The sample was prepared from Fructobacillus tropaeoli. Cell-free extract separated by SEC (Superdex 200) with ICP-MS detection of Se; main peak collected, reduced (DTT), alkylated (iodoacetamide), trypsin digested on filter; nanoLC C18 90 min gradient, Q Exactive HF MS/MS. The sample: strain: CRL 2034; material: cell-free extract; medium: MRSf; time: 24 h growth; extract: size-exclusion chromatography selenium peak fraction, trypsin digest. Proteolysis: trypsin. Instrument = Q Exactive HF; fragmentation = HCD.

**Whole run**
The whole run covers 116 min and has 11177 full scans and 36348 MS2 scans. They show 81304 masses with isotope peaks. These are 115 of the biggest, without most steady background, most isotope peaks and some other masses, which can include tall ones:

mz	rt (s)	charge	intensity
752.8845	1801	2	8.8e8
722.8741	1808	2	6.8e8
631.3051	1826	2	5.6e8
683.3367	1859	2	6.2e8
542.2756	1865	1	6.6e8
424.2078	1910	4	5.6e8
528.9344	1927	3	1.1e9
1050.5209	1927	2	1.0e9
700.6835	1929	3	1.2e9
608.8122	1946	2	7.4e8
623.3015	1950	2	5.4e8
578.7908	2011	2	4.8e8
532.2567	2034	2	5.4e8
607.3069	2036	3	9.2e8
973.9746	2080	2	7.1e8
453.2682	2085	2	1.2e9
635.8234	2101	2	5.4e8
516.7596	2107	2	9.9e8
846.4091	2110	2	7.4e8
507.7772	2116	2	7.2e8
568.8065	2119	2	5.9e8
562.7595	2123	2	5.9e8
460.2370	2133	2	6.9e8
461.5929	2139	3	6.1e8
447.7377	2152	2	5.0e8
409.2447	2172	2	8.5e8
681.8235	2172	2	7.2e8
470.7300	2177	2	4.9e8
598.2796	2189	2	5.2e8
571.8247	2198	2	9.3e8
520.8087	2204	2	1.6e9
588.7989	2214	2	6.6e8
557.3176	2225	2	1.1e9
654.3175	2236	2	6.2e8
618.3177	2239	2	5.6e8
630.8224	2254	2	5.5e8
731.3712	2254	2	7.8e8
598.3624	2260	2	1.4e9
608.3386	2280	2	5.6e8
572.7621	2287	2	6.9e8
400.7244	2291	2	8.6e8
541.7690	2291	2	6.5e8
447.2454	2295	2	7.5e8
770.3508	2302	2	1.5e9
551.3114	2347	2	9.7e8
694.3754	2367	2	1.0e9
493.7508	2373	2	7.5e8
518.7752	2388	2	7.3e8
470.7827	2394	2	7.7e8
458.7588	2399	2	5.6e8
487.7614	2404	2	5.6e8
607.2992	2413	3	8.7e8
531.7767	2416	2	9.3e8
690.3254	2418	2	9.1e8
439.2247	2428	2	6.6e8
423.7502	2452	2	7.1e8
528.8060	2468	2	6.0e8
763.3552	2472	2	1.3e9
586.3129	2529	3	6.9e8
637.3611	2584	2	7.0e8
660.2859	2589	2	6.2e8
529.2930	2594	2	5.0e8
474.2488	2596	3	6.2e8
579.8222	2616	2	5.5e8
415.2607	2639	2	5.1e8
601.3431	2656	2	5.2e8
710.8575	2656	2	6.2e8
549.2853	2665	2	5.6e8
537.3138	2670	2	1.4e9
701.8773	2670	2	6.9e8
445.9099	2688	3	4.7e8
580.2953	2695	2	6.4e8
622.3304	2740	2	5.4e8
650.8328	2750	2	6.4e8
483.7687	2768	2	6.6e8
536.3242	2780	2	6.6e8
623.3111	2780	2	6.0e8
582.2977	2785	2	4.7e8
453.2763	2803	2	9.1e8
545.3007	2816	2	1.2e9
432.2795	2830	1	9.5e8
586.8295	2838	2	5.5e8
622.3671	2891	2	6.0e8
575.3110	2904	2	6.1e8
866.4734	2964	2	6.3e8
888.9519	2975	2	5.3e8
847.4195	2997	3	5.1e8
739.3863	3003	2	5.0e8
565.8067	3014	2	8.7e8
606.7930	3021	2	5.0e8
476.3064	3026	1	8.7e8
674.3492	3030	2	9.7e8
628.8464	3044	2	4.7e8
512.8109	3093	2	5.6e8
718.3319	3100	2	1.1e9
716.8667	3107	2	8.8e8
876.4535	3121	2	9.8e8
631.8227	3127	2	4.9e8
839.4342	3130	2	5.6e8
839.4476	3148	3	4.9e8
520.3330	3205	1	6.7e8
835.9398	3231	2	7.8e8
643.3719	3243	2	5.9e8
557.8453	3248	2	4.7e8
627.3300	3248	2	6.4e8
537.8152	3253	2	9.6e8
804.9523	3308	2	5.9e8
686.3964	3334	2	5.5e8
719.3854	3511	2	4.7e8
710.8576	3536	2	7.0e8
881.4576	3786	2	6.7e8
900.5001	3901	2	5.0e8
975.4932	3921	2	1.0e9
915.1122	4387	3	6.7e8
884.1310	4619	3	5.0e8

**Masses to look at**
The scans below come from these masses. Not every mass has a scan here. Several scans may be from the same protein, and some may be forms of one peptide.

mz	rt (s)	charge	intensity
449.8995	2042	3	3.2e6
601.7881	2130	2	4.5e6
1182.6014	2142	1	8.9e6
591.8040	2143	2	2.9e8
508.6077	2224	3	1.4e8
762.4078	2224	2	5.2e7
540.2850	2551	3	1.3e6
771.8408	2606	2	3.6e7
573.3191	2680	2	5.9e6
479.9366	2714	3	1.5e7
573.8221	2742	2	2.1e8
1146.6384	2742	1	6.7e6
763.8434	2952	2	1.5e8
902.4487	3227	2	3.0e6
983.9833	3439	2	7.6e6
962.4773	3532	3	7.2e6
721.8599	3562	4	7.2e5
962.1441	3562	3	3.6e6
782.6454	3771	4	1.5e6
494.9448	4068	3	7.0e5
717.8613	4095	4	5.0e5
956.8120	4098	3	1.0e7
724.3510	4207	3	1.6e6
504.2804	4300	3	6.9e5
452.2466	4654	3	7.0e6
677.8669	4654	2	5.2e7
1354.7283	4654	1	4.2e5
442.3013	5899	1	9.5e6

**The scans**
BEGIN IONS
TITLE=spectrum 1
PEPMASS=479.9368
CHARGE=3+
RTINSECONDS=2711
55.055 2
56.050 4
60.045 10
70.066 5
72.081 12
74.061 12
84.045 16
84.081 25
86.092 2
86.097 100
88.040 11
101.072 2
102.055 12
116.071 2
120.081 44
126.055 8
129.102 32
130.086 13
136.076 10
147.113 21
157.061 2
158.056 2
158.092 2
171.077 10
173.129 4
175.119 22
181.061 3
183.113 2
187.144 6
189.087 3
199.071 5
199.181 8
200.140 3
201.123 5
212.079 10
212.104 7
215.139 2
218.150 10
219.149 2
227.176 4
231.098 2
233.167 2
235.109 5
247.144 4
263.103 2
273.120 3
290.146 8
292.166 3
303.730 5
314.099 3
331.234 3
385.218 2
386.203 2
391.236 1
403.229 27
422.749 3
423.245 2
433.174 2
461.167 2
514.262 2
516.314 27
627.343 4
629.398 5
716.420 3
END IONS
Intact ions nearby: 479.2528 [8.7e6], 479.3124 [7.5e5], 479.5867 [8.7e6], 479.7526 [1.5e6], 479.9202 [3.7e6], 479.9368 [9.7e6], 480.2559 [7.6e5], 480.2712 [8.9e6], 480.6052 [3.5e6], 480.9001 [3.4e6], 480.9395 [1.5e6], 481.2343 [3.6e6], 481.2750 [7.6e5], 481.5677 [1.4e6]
Best match: YKVTETSLLLDR [firm]
Annotation:
175.119 → y1
290.146 → y2
403.229 → y3
516.314 → y4
629.398 → y5
292.166 → b2
391.236 → b3
158.092 → y1-NH3
273.120 → y2-NH3
385.218 → y3-H2O
386.203 → y3-NH3
60.045 → imm. S
72.081 → imm. V
74.061 → imm. T
84.045 → imm. E-H2O
84.081 → imm. K-NH3
86.097 → imm. L/I
88.040 → imm. D
102.055 → imm. E
136.076 → imm. Y

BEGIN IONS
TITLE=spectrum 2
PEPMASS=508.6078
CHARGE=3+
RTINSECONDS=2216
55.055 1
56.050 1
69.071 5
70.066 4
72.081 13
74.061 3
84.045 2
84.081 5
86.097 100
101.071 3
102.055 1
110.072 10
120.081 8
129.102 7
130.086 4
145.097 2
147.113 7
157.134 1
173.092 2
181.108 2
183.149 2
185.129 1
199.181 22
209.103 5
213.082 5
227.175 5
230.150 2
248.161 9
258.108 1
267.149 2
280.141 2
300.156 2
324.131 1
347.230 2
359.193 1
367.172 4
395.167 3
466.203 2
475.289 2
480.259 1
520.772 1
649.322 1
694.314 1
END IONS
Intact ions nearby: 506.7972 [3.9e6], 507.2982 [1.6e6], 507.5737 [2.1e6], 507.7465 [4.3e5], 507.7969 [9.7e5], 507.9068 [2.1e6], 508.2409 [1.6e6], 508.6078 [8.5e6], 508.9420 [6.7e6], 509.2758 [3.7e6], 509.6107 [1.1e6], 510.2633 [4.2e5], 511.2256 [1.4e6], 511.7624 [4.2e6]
Best match: ILADAHAEVEQVTK [good]
Annotation:
147.113 → y1
74.061 → y1²⁺
248.161 → y2
347.230 → y3
475.289 → y4
520.772 → y9²⁺
649.322 → y12²⁺
227.175 → b2
129.102 → y1-H2O
130.086 → y1-NH3
230.150 → y2-H2O
199.181 → a2
157.134 → int. LA-CO
181.108 → int. AH-CO
185.129 → int. LA
209.103 → int. AH
258.108 → int. EQ
280.141 → int. AHA
300.156 → int. LAD
324.131 → int. DAH
395.167 → int. ADAH
72.081 → imm. V
84.045 → imm. E-H2O
84.081 → imm. K-NH3
86.097 → imm. L/I
101.071 → imm. Q
102.055 → imm. E
110.072 → imm. H

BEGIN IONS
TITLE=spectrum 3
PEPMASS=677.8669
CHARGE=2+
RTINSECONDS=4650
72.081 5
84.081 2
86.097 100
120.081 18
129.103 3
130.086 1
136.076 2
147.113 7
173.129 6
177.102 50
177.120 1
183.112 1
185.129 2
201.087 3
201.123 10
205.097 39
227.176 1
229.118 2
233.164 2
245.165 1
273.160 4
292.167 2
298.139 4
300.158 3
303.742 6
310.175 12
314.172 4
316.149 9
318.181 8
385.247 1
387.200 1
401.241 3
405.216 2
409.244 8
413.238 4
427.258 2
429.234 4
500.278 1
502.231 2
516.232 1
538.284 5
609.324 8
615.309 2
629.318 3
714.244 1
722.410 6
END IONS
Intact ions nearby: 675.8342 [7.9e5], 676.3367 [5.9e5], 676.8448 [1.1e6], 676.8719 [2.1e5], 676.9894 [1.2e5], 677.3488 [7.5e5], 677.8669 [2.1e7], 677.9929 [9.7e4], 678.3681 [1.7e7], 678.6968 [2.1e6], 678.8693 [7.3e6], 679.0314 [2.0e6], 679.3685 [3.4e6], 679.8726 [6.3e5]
Best match: GFLSDIIAEVYK [firm]
Annotation:
147.113 → y1
310.175 → y2
409.244 → y3
538.284 → y4
609.324 → y5
722.410 → y6
205.097 → b2
318.181 → b3
405.216 → b4
129.103 → y1-H2O
130.086 → y1-NH3
292.167 → y2-H2O
387.200 → b4-H2O
502.231 → b5-H2O
615.309 → b6-H2O
177.102 → a2
173.129 → int. LS-CO
183.112 → int. LS-H2O
185.129 → int. IA
201.087 → int. AE
201.123 → int. LS
227.176 → int. II
229.118 → int. DI
298.139 → int. LSD-H2O
314.172 → int. IAE
316.149 → int. LSD
413.238 → int. DIIA
427.258 → int. IIAE
429.234 → int. LSDI
72.081 → imm. V
84.081 → imm. K-NH3
86.097 → imm. L/I
120.081 → imm. F
136.076 → imm. Y

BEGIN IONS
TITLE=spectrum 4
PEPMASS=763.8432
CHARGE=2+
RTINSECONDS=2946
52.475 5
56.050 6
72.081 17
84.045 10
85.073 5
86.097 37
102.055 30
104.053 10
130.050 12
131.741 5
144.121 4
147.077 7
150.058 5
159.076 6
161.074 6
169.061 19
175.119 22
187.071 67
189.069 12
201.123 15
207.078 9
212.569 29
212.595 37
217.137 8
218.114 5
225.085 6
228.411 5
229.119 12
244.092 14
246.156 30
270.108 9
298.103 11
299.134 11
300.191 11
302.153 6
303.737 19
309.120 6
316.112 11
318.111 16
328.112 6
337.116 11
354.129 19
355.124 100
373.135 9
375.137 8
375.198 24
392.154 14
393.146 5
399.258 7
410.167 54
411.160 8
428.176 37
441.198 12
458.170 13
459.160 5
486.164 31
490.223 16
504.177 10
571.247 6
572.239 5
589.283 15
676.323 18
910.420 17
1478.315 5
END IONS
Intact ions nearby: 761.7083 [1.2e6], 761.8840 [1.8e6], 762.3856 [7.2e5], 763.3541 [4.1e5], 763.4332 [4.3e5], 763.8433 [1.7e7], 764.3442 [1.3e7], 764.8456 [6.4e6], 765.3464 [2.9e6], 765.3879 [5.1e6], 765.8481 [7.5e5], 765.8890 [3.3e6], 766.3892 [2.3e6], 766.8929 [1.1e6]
Best match: EGEGMIFSSVDEAR [firm]
Annotation:
175.119 → y1
246.156 → y2
375.198 → y3
490.223 → y4
589.283 → y5
676.323 → y6
910.420 → y8
187.071 → b2
316.112 → b3
373.135 → b4
504.177 → b5
169.061 → b2-H2O
298.103 → b3-H2O
355.124 → b4-H2O
486.164 → b5-H2O
102.055 → a1
159.076 → a2
161.074 → int. GM-CO
189.069 → int. GM
244.092 → int. GEG
302.153 → int. GMI
318.111 → int. EGM
72.081 → imm. V
84.045 → imm. E-H2O
86.097 → imm. L/I
104.053 → imm. M

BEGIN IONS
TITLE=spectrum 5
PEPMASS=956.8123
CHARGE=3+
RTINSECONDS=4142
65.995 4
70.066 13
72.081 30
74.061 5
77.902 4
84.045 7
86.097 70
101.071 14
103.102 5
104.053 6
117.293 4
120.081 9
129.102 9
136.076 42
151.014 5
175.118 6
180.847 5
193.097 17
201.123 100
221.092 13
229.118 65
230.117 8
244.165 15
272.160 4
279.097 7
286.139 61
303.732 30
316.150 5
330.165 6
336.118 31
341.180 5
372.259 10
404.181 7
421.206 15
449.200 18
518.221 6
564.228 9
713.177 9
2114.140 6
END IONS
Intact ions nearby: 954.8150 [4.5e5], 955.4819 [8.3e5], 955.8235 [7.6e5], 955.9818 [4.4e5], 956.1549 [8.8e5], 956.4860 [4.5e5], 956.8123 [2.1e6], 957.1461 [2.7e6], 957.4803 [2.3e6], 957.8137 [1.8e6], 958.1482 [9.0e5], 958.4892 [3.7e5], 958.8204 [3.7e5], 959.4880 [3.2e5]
Best match: DLGYDISTQSGLTVAMTDVTELADKPK [good]
Annotation:
74.061 → y1²⁺
244.165 → y2
372.259 → y3
229.118 → b2
286.139 → b3
449.200 → b4
564.228 → b5
129.102 → y1-H2O
201.123 → a2
421.206 → a4
193.097 → int. GY-CO
221.092 → int. GY
272.160 → int. GLT
279.097 → int. YD
316.150 → int. DIS
330.165 → int. VTE
336.118 → int. GYD
341.180 → int. DKP
70.066 → imm. P
72.081 → imm. V
84.045 → imm. E-H2O
86.097 → imm. L/I
101.071 → imm. Q
104.053 → imm. M
136.076 → imm. Y

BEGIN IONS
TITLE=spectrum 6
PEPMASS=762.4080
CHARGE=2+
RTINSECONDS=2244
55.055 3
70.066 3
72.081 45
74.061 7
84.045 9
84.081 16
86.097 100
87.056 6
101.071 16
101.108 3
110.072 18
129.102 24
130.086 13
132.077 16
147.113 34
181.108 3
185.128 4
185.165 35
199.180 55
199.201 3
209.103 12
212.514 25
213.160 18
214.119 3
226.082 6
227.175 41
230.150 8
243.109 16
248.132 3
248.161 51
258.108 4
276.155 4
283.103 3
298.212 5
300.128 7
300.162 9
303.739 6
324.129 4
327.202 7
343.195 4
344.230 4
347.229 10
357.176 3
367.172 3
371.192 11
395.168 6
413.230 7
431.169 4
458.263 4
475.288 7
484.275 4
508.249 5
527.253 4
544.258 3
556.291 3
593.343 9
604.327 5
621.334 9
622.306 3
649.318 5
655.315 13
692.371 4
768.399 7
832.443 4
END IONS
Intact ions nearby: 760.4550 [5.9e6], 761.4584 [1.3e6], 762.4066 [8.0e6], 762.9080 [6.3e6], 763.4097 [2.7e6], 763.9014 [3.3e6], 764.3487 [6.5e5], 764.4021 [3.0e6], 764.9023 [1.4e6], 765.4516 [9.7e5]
Same neutral mass as scan 2, in a different charge state and at about the same time. The peaks in common include scan 2's b2, y1, y2, y3, y4 and y12²⁺.
Best match: ILADAHAEVEQVTK [firm]
Annotation:
147.113 → y1
248.161 → y2
347.229 → y3
475.288 → y4
604.327 → y5
832.443 → y7
556.291 → y10²⁺
649.318 → y12²⁺
227.175 → b2
298.212 → b3
484.275 → b5
621.334 → b6
692.371 → b7
129.102 → y1-H2O
130.086 → y1-NH3
230.150 → y2-H2O
458.263 → y4-NH3
199.180 → a2
593.343 → a6
181.108 → int. AH-CO
185.128 → int. LA
209.103 → int. AH
258.108 → int. EQ
324.129 → int. DAH
357.176 → int. VEQ
371.192 → int. LADA
395.168 → int. ADAH
72.081 → imm. V
74.061 → imm. T
84.045 → imm. E-H2O
84.081 → imm. K-NH3
86.097 → imm. L/I
101.071 → imm. Q
101.108 → imm. K
110.072 → imm. H

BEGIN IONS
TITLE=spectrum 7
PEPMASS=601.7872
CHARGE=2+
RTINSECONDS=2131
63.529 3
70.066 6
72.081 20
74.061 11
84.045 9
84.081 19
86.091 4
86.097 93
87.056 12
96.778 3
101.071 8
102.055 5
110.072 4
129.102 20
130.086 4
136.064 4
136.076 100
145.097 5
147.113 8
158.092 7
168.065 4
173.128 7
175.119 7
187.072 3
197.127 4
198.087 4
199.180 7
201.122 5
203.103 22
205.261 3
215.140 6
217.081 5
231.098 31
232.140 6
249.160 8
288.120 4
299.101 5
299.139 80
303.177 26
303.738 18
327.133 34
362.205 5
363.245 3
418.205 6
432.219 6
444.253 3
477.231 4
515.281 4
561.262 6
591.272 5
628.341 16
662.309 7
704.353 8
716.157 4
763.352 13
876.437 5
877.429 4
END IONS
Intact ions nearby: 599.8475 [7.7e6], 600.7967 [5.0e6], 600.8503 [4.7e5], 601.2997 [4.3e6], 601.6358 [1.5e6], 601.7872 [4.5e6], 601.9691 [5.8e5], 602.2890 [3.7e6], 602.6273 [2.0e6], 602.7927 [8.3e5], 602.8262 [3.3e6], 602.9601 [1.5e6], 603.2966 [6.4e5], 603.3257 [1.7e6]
Best match: YYLTTEEAGR [firm]
Annotation:
175.119 → y1
232.140 → y2
303.177 → y3
432.219 → y4
561.262 → y5
662.309 → y6
763.352 → y7
876.437 → y8
327.133 → b2
158.092 → y1-NH3
299.139 → a2
197.127 → int. LT-H2O
203.103 → int. TT
215.140 → int. LT
231.098 → int. TE
74.061 → imm. T
84.045 → imm. E-H2O
86.097 → imm. L/I
102.055 → imm. E
136.076 → imm. Y

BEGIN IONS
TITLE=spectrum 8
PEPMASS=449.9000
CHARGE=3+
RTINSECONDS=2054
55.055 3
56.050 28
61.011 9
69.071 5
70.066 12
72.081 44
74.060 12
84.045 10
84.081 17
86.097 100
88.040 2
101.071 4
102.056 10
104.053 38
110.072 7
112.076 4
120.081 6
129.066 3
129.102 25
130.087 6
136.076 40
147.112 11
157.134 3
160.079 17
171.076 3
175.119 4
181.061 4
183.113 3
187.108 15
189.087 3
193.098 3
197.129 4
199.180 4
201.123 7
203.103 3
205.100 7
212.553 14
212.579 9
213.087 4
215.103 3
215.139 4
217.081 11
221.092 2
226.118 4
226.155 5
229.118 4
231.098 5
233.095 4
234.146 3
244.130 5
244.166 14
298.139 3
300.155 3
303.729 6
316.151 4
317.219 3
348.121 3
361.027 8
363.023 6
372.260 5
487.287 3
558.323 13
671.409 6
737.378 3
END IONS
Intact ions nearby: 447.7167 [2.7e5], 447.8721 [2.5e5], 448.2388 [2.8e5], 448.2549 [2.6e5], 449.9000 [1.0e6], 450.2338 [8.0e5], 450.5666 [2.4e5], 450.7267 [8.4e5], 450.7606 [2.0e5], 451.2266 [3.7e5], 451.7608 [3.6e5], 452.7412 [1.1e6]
Relative to scan 5, the neutral mass is about 1520.74 Da lighter. Shared peaks include scan 5's y1²⁺, y2 and y3.
Best match: MTDVTELADKPK [firm]
Annotation:
147.112 → y1
74.060 → y1²⁺
244.166 → y2
372.260 → y3
487.287 → y4
558.323 → y5
671.409 → y6
233.095 → b2
348.121 → b3
129.102 → y1-H2O
130.087 → y1-NH3
226.155 → y2-H2O
205.100 → a2
183.113 → int. VT-H2O
187.108 → int. DV-CO
189.087 → int. TD-CO
201.123 → int. VT
203.103 → int. TE-CO
213.087 → int. TE-H2O
215.103 → int. DV
217.081 → int. TD
231.098 → int. TE
244.130 → int. DK
298.139 → int. TDV-H2O
300.155 → int. LAD
316.151 → int. TDV
70.066 → imm. P
72.081 → imm. V
84.045 → imm. E-H2O
84.081 → imm. K-NH3
86.097 → imm. L/I
88.040 → imm. D
102.056 → imm. E
104.053 → imm. M

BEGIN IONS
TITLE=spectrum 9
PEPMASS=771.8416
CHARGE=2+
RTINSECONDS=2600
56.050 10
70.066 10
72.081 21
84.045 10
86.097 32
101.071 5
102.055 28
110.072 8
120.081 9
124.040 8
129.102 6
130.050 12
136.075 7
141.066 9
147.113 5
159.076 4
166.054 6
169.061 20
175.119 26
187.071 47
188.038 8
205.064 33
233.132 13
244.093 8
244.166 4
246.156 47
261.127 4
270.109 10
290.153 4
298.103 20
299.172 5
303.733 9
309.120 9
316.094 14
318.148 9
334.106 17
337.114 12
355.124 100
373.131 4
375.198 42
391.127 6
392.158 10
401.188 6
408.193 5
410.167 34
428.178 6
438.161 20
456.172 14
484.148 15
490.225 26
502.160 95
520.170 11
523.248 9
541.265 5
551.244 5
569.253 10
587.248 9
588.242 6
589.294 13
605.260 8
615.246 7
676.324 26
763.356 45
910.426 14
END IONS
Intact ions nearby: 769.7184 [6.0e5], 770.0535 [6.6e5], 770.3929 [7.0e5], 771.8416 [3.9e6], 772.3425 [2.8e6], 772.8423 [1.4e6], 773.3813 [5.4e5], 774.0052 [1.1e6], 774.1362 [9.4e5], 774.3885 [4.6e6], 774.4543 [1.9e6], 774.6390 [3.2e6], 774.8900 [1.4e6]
Compared with scan 4, the neutral mass is about 16.00 Da heavier. The peaks in common include scan 4's b4, y1, y2, y3, y4, y5, y6 and y8. Moved by the same mass: that scan's b5 to 520.170.
Best match: EGEGM[+15.9949]IFSSVDEAR [firm]
Annotation:
175.119 → y1
246.156 → y2
375.198 → y3
490.225 → y4
589.294 → y5
676.324 → y6
763.356 → y7
910.426 → y8
187.071 → b2
373.131 → b4
520.170 → b5
169.061 → b2-H2O
298.103 → b3-H2O
355.124 → b4-H2O
456.172 → b5-CH4SO
502.160 → b5-H2O
569.253 → b6-CH4SO
615.246 → b6-H2O
102.055 → a1
159.076 → a2
205.064 → int. GM[+15.9949]
233.132 → int. M[+15.9949]I-CO
244.093 → int. GEG
261.127 → int. M[+15.9949]I
316.094 → int. EGM[+15.9949]-H2O
318.148 → int. GM[+15.9949]I
334.106 → int. EGM[+15.9949]
391.127 → int. GEGM[+15.9949]
408.193 → int. M[+15.9949]IF
72.081 → imm. V
84.045 → imm. E-H2O
86.097 → imm. L/I
120.081 → imm. F

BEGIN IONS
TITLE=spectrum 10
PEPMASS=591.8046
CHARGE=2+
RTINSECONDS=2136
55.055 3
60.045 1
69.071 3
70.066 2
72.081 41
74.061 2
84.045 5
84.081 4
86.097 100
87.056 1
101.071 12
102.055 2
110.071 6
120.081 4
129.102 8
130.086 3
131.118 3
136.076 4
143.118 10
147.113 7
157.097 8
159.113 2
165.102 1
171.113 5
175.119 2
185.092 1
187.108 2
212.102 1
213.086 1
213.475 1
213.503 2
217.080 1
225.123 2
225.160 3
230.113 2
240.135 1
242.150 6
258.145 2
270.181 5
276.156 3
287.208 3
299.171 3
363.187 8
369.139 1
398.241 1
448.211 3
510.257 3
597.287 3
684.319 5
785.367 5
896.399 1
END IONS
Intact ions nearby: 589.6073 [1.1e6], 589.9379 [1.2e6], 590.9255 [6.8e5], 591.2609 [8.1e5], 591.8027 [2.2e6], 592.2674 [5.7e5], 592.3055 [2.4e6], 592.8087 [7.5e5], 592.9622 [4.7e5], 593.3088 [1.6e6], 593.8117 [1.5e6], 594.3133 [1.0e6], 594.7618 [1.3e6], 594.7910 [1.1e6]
Best match: VGIQTSSFSEK [firm]
Annotation:
147.113 → y1
276.156 → y2
363.187 → y3
510.257 → y4
597.287 → y5
684.319 → y6
785.367 → y7
157.097 → b2
270.181 → b3
398.241 → b4
130.086 → y1-NH3
258.145 → y2-H2O
896.399 → y8-NH3
448.211 → y8-H2O²⁺
129.102 → a2
143.118 → int. GI-CO
171.113 → int. GI
212.102 → int. QT-H2O
217.080 → int. SE
230.113 → int. QT
242.150 → int. IQ
299.171 → int. GIQ
60.045 → imm. S
72.081 → imm. V
74.061 → imm. T
84.045 → imm. E-H2O
84.081 → imm. K-NH3
86.097 → imm. L/I
101.071 → imm. Q
102.055 → imm. E
120.081 → imm. F

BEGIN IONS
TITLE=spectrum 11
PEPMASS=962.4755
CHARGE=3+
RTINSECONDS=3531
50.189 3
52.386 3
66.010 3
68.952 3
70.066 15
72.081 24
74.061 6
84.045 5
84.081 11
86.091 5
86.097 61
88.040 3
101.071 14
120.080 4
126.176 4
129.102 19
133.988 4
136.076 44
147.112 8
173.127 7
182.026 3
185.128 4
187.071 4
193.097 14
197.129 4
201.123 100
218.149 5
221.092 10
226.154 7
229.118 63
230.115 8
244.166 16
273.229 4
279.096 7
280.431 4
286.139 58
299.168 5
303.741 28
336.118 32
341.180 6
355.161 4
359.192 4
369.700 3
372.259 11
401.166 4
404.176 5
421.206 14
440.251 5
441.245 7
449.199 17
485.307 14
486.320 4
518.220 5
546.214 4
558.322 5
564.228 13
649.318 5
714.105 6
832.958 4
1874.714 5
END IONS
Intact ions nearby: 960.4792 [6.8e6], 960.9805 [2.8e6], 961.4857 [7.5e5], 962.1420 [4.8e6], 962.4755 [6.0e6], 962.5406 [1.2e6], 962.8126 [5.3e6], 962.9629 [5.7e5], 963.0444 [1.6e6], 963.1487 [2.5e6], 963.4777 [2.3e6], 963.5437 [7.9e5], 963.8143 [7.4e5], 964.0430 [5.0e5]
Best match: DLGYDISTQSGLTVAM[+15.9949]TDVTELADKPK at M+1 [good]
Annotation:
147.112 → y1
74.061 → y1²⁺
244.166 → y2
372.259 → y3
558.322 → y5
229.118 → b2
286.139 → b3
449.199 → b4
564.228 → b5
129.102 → y1-H2O
226.154 → y2-H2O
546.214 → b5-H2O
88.040 → a1
201.123 → a2
421.206 → a4
185.128 → int. LA
187.071 → int. AD
193.097 → int. GY-CO
221.092 → int. GY
279.096 → int. YD
336.118 → int. GYD
341.180 → int. DKP
359.192 → int. SGLT
404.176 → int. STQS
70.066 → imm. P
72.081 → imm. V
84.045 → imm. E-H2O
84.081 → imm. K-NH3
86.097 → imm. L/I
101.071 → imm. Q
136.076 → imm. Y

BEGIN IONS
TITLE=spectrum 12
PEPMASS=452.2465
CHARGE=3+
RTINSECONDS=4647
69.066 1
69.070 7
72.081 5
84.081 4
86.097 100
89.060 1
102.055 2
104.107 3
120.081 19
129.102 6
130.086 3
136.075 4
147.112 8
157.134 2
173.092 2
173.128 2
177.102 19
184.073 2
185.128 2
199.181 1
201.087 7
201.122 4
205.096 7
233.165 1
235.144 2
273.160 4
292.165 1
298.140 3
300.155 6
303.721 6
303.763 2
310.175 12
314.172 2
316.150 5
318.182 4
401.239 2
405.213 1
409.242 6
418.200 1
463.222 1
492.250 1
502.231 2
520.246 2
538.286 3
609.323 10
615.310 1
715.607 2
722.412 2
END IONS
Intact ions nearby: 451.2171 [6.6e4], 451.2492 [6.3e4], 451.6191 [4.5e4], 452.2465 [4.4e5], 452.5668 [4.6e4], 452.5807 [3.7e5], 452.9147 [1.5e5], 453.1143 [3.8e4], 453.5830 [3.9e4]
Same neutral mass as scan 3, at another charge and at about the same time. Shared peaks include scan 3's b3, b4, y1, y2, y3, y4, y5 and y6.
Best match: GFLSDIIAEVYK [firm]
Annotation:
147.112 → y1
310.175 → y2
409.242 → y3
538.286 → y4
609.323 → y5
722.412 → y6
205.096 → b2
318.182 → b3
405.213 → b4
129.102 → y1-H2O
130.086 → y1-NH3
292.165 → y2-H2O
502.231 → b5-H2O
615.310 → b6-H2O
177.102 → a2
157.134 → int. IA-CO
173.092 → int. AE-CO
173.128 → int. LS-CO
185.128 → int. IA
201.087 → int. AE
201.122 → int. LS
298.140 → int. LSD-H2O
300.155 → int. AEV
314.172 → int. IAE
316.150 → int. LSD
72.081 → imm. V
84.081 → imm. K-NH3
86.097 → imm. L/I
102.055 → imm. E
120.081 → imm. F
136.075 → imm. Y

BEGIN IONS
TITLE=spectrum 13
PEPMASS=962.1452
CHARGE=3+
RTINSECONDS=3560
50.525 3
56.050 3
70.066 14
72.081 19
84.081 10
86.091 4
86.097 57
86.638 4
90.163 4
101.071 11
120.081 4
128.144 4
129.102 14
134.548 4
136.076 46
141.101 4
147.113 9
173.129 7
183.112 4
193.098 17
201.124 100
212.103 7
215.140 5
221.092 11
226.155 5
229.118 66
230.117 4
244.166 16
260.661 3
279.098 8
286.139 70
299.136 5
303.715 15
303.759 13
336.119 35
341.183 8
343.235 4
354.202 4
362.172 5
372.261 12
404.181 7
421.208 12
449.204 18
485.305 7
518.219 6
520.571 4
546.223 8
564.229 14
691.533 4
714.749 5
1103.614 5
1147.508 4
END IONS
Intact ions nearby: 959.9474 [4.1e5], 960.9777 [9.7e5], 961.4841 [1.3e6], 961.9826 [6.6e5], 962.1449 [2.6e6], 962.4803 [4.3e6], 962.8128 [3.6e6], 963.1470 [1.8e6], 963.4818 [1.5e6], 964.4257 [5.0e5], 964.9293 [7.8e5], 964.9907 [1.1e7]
Compared with scan 5, this peptide measures about 16.00 Da heavier. The peaks in common include scan 5's b2, b3, b4, b5, y2 and y3.
Best match: DLGYDISTQSGLTVAM[+15.9949]TDVTELADKPK [good]
Annotation:
147.113 → y1
244.166 → y2
372.261 → y3
229.118 → b2
286.139 → b3
449.204 → b4
564.229 → b5
129.102 → y1-H2O
226.155 → y2-H2O
546.223 → b5-H2O
201.124 → a2
421.208 → a4
193.098 → int. GY-CO
215.140 → int. LT
221.092 → int. GY
279.098 → int. YD
336.119 → int. GYD
341.183 → int. DKP
404.181 → int. STQS
70.066 → imm. P
72.081 → imm. V
84.081 → imm. K-NH3
86.097 → imm. L/I
101.071 → imm. Q
136.076 → imm. Y

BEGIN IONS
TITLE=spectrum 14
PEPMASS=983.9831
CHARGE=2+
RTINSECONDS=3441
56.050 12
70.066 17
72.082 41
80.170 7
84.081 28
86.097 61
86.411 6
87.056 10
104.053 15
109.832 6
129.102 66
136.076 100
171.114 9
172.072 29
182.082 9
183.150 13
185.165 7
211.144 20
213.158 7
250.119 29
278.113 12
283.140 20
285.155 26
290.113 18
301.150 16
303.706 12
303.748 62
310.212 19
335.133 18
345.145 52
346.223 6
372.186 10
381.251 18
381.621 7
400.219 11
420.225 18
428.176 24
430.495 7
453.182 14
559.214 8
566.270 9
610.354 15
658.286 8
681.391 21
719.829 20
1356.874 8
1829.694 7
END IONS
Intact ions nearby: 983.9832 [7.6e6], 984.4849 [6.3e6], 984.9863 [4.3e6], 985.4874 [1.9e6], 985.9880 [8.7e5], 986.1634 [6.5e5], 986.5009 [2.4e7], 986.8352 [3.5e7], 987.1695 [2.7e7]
Best match: DGKPIVAPSQDMVIGNYY [good]
Annotation:
182.082 → y1
345.145 → y2
301.150 → b3
610.354 → b6
681.391 → b7
283.140 → b3-H2O
285.155 → int. IGN
310.212 → int. PIV
335.133 → int. GNY
381.251 → int. PIVA
428.176 → int. PSQD
559.214 → int. PSQDM
658.286 → int. PSQDMV
70.066 → imm. P
72.082 → imm. V
84.081 → imm. K-NH3
86.097 → imm. L/I
87.056 → imm. N
104.053 → imm. M
136.076 → imm. Y

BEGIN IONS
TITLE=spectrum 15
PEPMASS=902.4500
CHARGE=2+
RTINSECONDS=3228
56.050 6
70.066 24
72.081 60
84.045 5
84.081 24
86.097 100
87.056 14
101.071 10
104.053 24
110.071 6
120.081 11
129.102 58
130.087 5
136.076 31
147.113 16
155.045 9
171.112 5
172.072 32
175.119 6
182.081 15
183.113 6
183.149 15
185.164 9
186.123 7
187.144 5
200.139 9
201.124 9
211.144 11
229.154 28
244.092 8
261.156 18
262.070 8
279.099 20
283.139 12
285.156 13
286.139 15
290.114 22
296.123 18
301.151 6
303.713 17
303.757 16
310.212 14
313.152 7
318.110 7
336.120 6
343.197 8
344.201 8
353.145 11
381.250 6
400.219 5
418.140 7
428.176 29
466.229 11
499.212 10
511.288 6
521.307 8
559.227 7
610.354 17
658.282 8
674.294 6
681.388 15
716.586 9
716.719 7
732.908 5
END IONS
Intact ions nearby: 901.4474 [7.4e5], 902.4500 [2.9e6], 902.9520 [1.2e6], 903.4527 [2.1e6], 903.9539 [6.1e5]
Relative to scan 14, the neutral mass is about 163.07 Da lighter. The peaks in common include scan 14's b3, b6, b7 and y1.
Best match: DGKPIVAPSQDMVIGNY [firm]
Annotation:
182.081 → y1
296.123 → y2
353.145 → y3
466.229 → y4
301.151 → b3
511.288 → b5
610.354 → b6
681.388 → b7
279.099 → y2-NH3
336.120 → y3-NH3
155.045 → b2-H2O
283.139 → b3-H2O
171.112 → int. VA
172.072 → int. GN
183.149 → int. PI-CO
186.123 → int. GK
211.144 → int. PI
244.092 → int. QD
285.156 → int. IGN
310.212 → int. PIV
313.152 → int. PSQ
344.201 → int. MVI
381.250 → int. PIVA
428.176 → int. PSQD
658.282 → int. PSQDMV
70.066 → imm. P
72.081 → imm. V
84.045 → imm. Q-NH3
84.081 → imm. K-NH3
86.097 → imm. L/I
87.056 → imm. N
101.071 → imm. Q
104.053 → imm. M
136.076 → imm. Y

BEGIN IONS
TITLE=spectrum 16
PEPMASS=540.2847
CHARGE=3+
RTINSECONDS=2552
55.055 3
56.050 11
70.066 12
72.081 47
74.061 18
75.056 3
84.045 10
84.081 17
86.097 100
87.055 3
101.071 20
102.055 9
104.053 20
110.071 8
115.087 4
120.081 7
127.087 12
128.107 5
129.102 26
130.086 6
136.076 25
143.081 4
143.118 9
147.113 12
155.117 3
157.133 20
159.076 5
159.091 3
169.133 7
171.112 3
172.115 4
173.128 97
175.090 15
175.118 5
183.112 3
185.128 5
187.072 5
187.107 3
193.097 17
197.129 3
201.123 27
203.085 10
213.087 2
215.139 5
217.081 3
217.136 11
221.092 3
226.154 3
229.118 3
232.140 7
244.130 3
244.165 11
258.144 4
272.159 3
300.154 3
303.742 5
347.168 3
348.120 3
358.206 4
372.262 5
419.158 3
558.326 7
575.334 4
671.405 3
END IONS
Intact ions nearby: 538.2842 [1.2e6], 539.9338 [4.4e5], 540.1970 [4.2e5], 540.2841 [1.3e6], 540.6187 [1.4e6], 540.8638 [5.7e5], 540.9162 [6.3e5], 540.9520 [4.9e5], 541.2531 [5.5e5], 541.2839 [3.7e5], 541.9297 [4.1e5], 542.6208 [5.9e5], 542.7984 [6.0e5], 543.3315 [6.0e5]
Compared with scan 8, the neutral mass is about 271.15 Da heavier. The peaks in common include that scan's y1, y1²⁺, y2, y3, y5 and y6.
Best match: TVAMTDVTELADKPK [firm]
Annotation:
147.113 → y1
74.061 → y1²⁺
244.165 → y2
372.262 → y3
558.326 → y5
671.405 → y6
201.123 → b2
272.159 → b3
129.102 → y1-H2O
130.086 → y1-NH3
226.154 → y2-H2O
183.112 → b2-H2O
173.128 → a2
143.118 → int. VA-CO
157.133 → int. LA-CO
159.076 → int. AD-CO
171.112 → int. VA
175.090 → int. AM-CO
185.128 → int. LA
187.072 → int. AD
203.085 → int. AM
217.081 → int. TD
244.130 → int. DK
300.154 → int. LAD
348.120 → int. MTD
419.158 → int. AMTD
70.066 → imm. P
72.081 → imm. V
84.045 → imm. E-H2O
84.081 → imm. K-NH3
86.097 → imm. L/I
102.055 → imm. E
104.053 → imm. M

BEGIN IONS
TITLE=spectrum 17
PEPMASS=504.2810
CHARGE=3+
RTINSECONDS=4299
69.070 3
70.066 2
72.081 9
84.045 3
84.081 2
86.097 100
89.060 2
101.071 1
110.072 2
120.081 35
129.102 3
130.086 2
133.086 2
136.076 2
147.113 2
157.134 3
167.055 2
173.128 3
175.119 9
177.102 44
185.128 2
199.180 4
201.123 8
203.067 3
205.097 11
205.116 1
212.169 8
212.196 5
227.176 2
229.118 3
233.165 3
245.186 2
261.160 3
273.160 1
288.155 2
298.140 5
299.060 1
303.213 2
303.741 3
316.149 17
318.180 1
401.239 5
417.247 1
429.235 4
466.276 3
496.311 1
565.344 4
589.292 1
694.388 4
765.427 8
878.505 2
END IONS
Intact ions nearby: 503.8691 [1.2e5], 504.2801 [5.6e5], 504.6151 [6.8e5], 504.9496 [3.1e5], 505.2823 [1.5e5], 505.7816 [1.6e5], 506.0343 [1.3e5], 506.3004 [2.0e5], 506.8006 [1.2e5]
Relative to scan 3, the neutral mass is about 156.10 Da heavier. The peaks in common include scan 3's b2 and b3. Shifted by that mass: scan 3's y1 to 303.213 (y2 here), y2 to 466.276 (y3 here), y3 to 565.344 (y4 here), y4 to 694.388 (y5 here), y5 to 765.427 (y6 here).
Best match: GFLSDIIAEVYKR [firm]
Annotation:
175.119 → y1
303.213 → y2
466.276 → y3
565.344 → y4
694.388 → y5
765.427 → y6
878.505 → y7
205.097 → b2
318.180 → b3
177.102 → a2
157.134 → int. IA-CO
173.128 → int. LS-CO
185.128 → int. IA
199.180 → int. II-CO
201.123 → int. LS
203.067 → int. SD
227.176 → int. II
229.118 → int. DI
233.165 → int. FL-CO
261.160 → int. FL
298.140 → int. LSD-H2O
316.149 → int. LSD
429.235 → int. LSDI
72.081 → imm. V
84.045 → imm. E-H2O
84.081 → imm. K-NH3
86.097 → imm. L/I
120.081 → imm. F
136.076 → imm. Y

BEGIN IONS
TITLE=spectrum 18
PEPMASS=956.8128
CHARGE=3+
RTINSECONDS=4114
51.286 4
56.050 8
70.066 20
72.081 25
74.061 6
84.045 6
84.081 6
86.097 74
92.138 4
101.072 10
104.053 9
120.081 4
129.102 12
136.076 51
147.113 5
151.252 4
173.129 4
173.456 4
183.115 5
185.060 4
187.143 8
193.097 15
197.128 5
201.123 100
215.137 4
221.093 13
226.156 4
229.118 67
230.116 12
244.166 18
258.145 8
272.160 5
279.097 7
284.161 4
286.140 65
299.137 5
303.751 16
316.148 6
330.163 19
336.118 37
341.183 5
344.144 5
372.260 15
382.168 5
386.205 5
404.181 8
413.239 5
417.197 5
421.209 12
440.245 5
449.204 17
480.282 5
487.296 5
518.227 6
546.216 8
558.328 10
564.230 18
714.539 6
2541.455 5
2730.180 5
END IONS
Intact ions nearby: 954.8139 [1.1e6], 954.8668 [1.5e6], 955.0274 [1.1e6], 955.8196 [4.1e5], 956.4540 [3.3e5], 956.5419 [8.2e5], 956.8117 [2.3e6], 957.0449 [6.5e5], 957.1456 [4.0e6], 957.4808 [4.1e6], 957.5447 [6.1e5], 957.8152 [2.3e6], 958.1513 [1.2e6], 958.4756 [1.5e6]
The same precursor as scan 5 and at about the same time. Shared peaks include scan 5's b2, b3, b4, b5, y1²⁺, y2 and y3.
Best match: DLGYDISTQSGLTVAMTDVTELADKPK [good]
Annotation:
147.113 → y1
74.061 → y1²⁺
244.166 → y2
372.260 → y3
558.328 → y5
229.118 → b2
286.140 → b3
449.204 → b4
564.230 → b5
129.102 → y1-H2O
226.156 → y2-H2O
546.216 → b5-H2O
201.123 → a2
258.145 → a3
421.209 → a4
187.143 → int. LT-CO
193.097 → int. GY-CO
197.128 → int. LT-H2O
215.137 → int. LT
221.093 → int. GY
272.160 → int. GLT
279.097 → int. YD
316.148 → int. DIS
330.163 → int. VTE
336.118 → int. GYD
341.183 → int. DKP
386.205 → int. QSGL
417.197 → int. DIST
70.066 → imm. P
72.081 → imm. V
84.045 → imm. E-H2O
84.081 → imm. K-NH3
86.097 → imm. L/I
101.072 → imm. Q
104.053 → imm. M
136.076 → imm. Y

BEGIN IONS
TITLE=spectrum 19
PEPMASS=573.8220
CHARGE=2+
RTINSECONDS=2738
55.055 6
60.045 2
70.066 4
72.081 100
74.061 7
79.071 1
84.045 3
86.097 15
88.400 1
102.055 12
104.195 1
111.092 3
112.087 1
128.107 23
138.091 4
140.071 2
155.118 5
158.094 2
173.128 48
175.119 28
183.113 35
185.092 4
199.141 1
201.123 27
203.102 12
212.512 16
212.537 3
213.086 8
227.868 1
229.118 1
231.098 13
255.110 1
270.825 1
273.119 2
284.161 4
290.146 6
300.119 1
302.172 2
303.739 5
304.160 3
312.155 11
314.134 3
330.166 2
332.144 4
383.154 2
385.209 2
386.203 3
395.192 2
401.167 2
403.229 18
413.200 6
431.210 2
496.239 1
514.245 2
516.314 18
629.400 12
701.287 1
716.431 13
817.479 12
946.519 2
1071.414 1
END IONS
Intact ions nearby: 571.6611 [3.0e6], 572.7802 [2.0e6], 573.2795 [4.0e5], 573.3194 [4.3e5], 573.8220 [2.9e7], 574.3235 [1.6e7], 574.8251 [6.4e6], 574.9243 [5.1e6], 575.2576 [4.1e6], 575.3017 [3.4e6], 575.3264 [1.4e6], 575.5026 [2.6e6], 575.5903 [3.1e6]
Against scan 1, the neutral mass is about 291.16 Da lighter. Shared peaks include scan 1's y1, y2, y3, y4 and y5.
Best match: VTETSLLLDR [firm]
Annotation:
175.119 → y1
290.146 → y2
403.229 → y3
516.314 → y4
629.400 → y5
716.431 → y6
817.479 → y7
946.519 → y8
201.123 → b2
330.166 → b3
431.210 → b4
158.094 → y1-NH3
273.119 → y2-NH3
386.203 → y3-NH3
183.113 → b2-H2O
312.155 → b3-H2O
413.200 → b4-H2O
173.128 → a2
302.172 → a3
203.102 → int. TE-CO
213.086 → int. TE-H2O
229.118 → int. LD
231.098 → int. TE
314.134 → int. TET-H2O
332.144 → int. TET
60.045 → imm. S
72.081 → imm. V
74.061 → imm. T
84.045 → imm. E-H2O
86.097 → imm. L/I
102.055 → imm. E
112.087 → imm. R-NH3

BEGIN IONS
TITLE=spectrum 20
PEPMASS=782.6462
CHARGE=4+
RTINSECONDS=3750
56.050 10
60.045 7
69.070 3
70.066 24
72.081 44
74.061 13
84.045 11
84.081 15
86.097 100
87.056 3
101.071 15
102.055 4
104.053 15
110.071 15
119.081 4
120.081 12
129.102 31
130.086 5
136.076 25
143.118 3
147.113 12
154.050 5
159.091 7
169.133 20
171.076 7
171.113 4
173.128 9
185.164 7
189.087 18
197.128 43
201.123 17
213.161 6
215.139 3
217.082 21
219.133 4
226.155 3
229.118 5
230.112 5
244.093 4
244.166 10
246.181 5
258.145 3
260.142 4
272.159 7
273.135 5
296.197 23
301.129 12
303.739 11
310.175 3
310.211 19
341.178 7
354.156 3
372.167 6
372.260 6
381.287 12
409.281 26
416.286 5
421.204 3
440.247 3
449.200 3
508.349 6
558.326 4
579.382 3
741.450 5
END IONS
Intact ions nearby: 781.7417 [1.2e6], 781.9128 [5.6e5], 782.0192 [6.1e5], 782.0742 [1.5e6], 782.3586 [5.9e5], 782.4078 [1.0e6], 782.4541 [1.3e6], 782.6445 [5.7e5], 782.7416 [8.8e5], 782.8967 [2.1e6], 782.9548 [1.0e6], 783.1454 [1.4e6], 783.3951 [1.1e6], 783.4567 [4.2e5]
Relative to scan 18, the neutral mass is about 259.14 Da heavier. The peaks in common include scan 18's y1, y1²⁺, y2, y3 and y5.
Best match: MKDLGYDISTQSGLTVAMTDVTELADKPK [tentative]
Annotation:
147.113 → y1
74.061 → y1²⁺
244.166 → y2
372.260 → y3
558.326 → y5
260.142 → b2
129.102 → y1-H2O
130.086 → y1-NH3
226.155 → y2-H2O
258.145 → int. SGL
272.159 → int. GLT
449.200 → int. DLGY
60.045 → imm. S
70.066 → imm. P
72.081 → imm. V
84.045 → imm. E-H2O
84.081 → imm. K-NH3
86.097 → imm. L/I
101.071 → imm. Q
102.055 → imm. E
104.053 → imm. M
136.076 → imm. Y
Probably mixed in: VPVIVAEDPLDAVVK (2+), giving b2 197.128, y2 246.181, b3 296.197, b4 409.281, y4 416.286, b5 508.349, b6 579.382, y7 741.450

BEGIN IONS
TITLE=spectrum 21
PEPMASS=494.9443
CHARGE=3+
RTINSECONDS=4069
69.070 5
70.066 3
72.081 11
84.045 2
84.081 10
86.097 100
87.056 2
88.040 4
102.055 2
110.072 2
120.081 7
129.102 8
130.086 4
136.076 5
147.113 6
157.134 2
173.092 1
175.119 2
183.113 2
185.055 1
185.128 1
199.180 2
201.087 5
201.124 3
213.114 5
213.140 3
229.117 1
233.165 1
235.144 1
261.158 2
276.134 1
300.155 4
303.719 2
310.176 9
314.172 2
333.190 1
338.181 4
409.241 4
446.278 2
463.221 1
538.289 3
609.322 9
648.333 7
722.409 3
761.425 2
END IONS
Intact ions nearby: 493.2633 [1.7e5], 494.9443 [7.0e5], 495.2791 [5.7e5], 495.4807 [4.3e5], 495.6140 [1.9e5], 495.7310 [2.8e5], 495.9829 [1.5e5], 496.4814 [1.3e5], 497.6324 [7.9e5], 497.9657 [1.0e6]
Compared with scan 3, this peptide measures about 128.09 Da heavier. Shared peaks include scan 3's y1, y2, y3, y4, y5 and y6. Moved by the same mass: scan 3's b2 to 333.190 (b3 here), b3 to 446.278 (b4 here).
Best match: KGFLSDIIAEVYK [firm]
Annotation:
147.113 → y1
310.176 → y2
409.241 → y3
538.289 → y4
609.322 → y5
722.409 → y6
333.190 → b3
446.278 → b4
648.333 → b6
761.425 → b7
129.102 → y1-H2O
130.086 → y1-NH3
157.134 → int. IA-CO
173.092 → int. AE-CO
183.113 → int. LS-H2O
185.128 → int. IA
201.087 → int. AE
201.124 → int. LS
229.117 → int. DI
233.165 → int. FL-CO
261.158 → int. FL
300.155 → int. AEV
314.172 → int. IAE
463.221 → int. FLSD
72.081 → imm. V
84.045 → imm. E-H2O
84.081 → imm. K-NH3
86.097 → imm. L/I
88.040 → imm. D
102.055 → imm. E
120.081 → imm. F
136.076 → imm. Y

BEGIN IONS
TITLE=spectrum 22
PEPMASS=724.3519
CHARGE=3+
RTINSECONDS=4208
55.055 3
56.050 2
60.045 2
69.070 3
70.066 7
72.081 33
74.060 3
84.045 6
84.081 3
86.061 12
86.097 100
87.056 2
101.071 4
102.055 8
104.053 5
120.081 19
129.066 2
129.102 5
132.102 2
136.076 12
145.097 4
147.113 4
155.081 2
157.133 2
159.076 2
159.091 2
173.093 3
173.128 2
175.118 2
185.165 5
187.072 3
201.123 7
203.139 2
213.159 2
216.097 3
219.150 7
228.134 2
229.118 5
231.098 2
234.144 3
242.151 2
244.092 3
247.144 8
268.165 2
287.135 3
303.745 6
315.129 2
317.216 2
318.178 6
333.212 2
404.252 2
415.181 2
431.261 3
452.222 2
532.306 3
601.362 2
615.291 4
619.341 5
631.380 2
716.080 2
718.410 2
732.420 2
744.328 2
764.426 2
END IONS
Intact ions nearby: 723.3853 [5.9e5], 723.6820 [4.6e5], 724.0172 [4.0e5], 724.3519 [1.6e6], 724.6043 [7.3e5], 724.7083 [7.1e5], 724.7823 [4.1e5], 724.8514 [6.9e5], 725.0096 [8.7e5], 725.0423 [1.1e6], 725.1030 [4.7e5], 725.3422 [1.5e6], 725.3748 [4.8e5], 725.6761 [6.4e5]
Best match: not identified

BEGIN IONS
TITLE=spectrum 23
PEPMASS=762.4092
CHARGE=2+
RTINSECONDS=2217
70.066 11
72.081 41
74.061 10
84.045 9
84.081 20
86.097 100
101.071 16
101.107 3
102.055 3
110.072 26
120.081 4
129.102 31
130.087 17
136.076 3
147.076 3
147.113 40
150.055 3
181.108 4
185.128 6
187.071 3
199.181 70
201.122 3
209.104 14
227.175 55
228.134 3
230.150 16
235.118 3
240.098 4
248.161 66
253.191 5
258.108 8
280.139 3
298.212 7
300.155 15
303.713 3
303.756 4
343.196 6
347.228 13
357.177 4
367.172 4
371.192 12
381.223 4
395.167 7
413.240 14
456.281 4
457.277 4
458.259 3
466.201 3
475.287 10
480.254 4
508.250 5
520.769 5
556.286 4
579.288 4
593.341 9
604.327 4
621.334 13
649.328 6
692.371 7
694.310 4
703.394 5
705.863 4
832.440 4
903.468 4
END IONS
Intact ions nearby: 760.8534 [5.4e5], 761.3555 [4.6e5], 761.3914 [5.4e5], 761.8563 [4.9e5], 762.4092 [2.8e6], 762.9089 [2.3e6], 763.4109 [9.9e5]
The same neutral mass as scan 2, at another charge and at about the same time. Recurring here: that scan's b2, y1, y2, y3, y4, y9²⁺ and y12²⁺.
Best match: ILADAHAEVEQVTK [firm]
Annotation:
147.113 → y1
248.161 → y2
347.228 → y3
475.287 → y4
604.327 → y5
703.394 → y6
832.440 → y7
903.468 → y8
520.769 → y9²⁺
556.286 → y10²⁺
649.328 → y12²⁺
705.863 → y13²⁺
227.175 → b2
298.212 → b3
413.240 → b4
621.334 → b6
692.371 → b7
129.102 → y1-H2O
130.087 → y1-NH3
230.150 → y2-H2O
457.277 → y4-H2O
458.259 → y4-NH3
199.181 → a2
593.341 → a6
181.108 → int. AH-CO
185.128 → int. LA
187.071 → int. AD
201.122 → int. VT
209.104 → int. AH
228.134 → int. QV
240.098 → int. EQ-H2O
258.108 → int. EQ
280.139 → int. AHA
300.155 → int. LAD
357.177 → int. VEQ
371.192 → int. LADA
395.167 → int. ADAH
72.081 → imm. V
74.061 → imm. T
84.045 → imm. E-H2O
84.081 → imm. K-NH3
86.097 → imm. L/I
101.071 → imm. Q
101.107 → imm. K
102.055 → imm. E
110.072 → imm. H

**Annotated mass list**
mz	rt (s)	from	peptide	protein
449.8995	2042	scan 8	MTDVTELADKPK	rpoC
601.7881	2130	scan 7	YYLTTEEAGR	rpoC
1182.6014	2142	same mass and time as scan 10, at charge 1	VGIQTSSFSEK	rpoC
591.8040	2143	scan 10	VGIQTSSFSEK	rpoC
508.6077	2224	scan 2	ILADAHAEVEQVTK	rpoC
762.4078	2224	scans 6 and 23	ILADAHAEVEQVTK	rpoC
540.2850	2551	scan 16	TVAMTDVTELADKPK	rpoC
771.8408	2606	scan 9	EGEGM[+15.9949]IFSSVDEAR	rpoC
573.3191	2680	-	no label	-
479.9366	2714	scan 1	YKVTETSLLLDR	rpoC
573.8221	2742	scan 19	VTETSLLLDR	rpoC
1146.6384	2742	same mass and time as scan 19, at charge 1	VTETSLLLDR	rpoC
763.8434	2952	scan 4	EGEGMIFSSVDEAR	rpoC
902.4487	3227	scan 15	DGKPIVAPSQDMVIGNY	rpoC
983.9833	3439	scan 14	DGKPIVAPSQDMVIGNYY	rpoC
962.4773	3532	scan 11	DLGYDISTQSGLTVAM[+15.9949]TDVTELADKPK at M+1	rpoC
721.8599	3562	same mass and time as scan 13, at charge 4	DLGYDISTQSGLTVAM[+15.9949]TDVTELADKPK	rpoC
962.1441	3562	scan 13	DLGYDISTQSGLTVAM[+15.9949]TDVTELADKPK	rpoC
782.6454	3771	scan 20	MKDLGYDISTQSGLTVAMTDVTELADKPK (uncertain)	rpoC, if the peptide is right
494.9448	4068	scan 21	KGFLSDIIAEVYK	rpoC
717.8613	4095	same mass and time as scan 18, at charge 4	DLGYDISTQSGLTVAMTDVTELADKPK	rpoC
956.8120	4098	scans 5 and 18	DLGYDISTQSGLTVAMTDVTELADKPK	rpoC
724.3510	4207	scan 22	no label	-
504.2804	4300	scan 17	GFLSDIIAEVYKR	rpoC
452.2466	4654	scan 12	GFLSDIIAEVYK	rpoC
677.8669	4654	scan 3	GFLSDIIAEVYK	rpoC
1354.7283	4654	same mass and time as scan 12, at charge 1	GFLSDIIAEVYK	rpoC
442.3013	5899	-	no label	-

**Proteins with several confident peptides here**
- Scans 1, 2, 3, 4, 5, 6, 7, 8, 9, 10, 11, 12, 13, 14, 15, 16, 17, 18, 19, 21 and 23: 14 peptides of DNA-directed RNA polymerase subunit beta' (rpoC, A0A3F3H2A3). These scans cover residues 485-524, 538-548, 618-643 and 646-686 of its 1217 residues. Scan 20 may belong here too.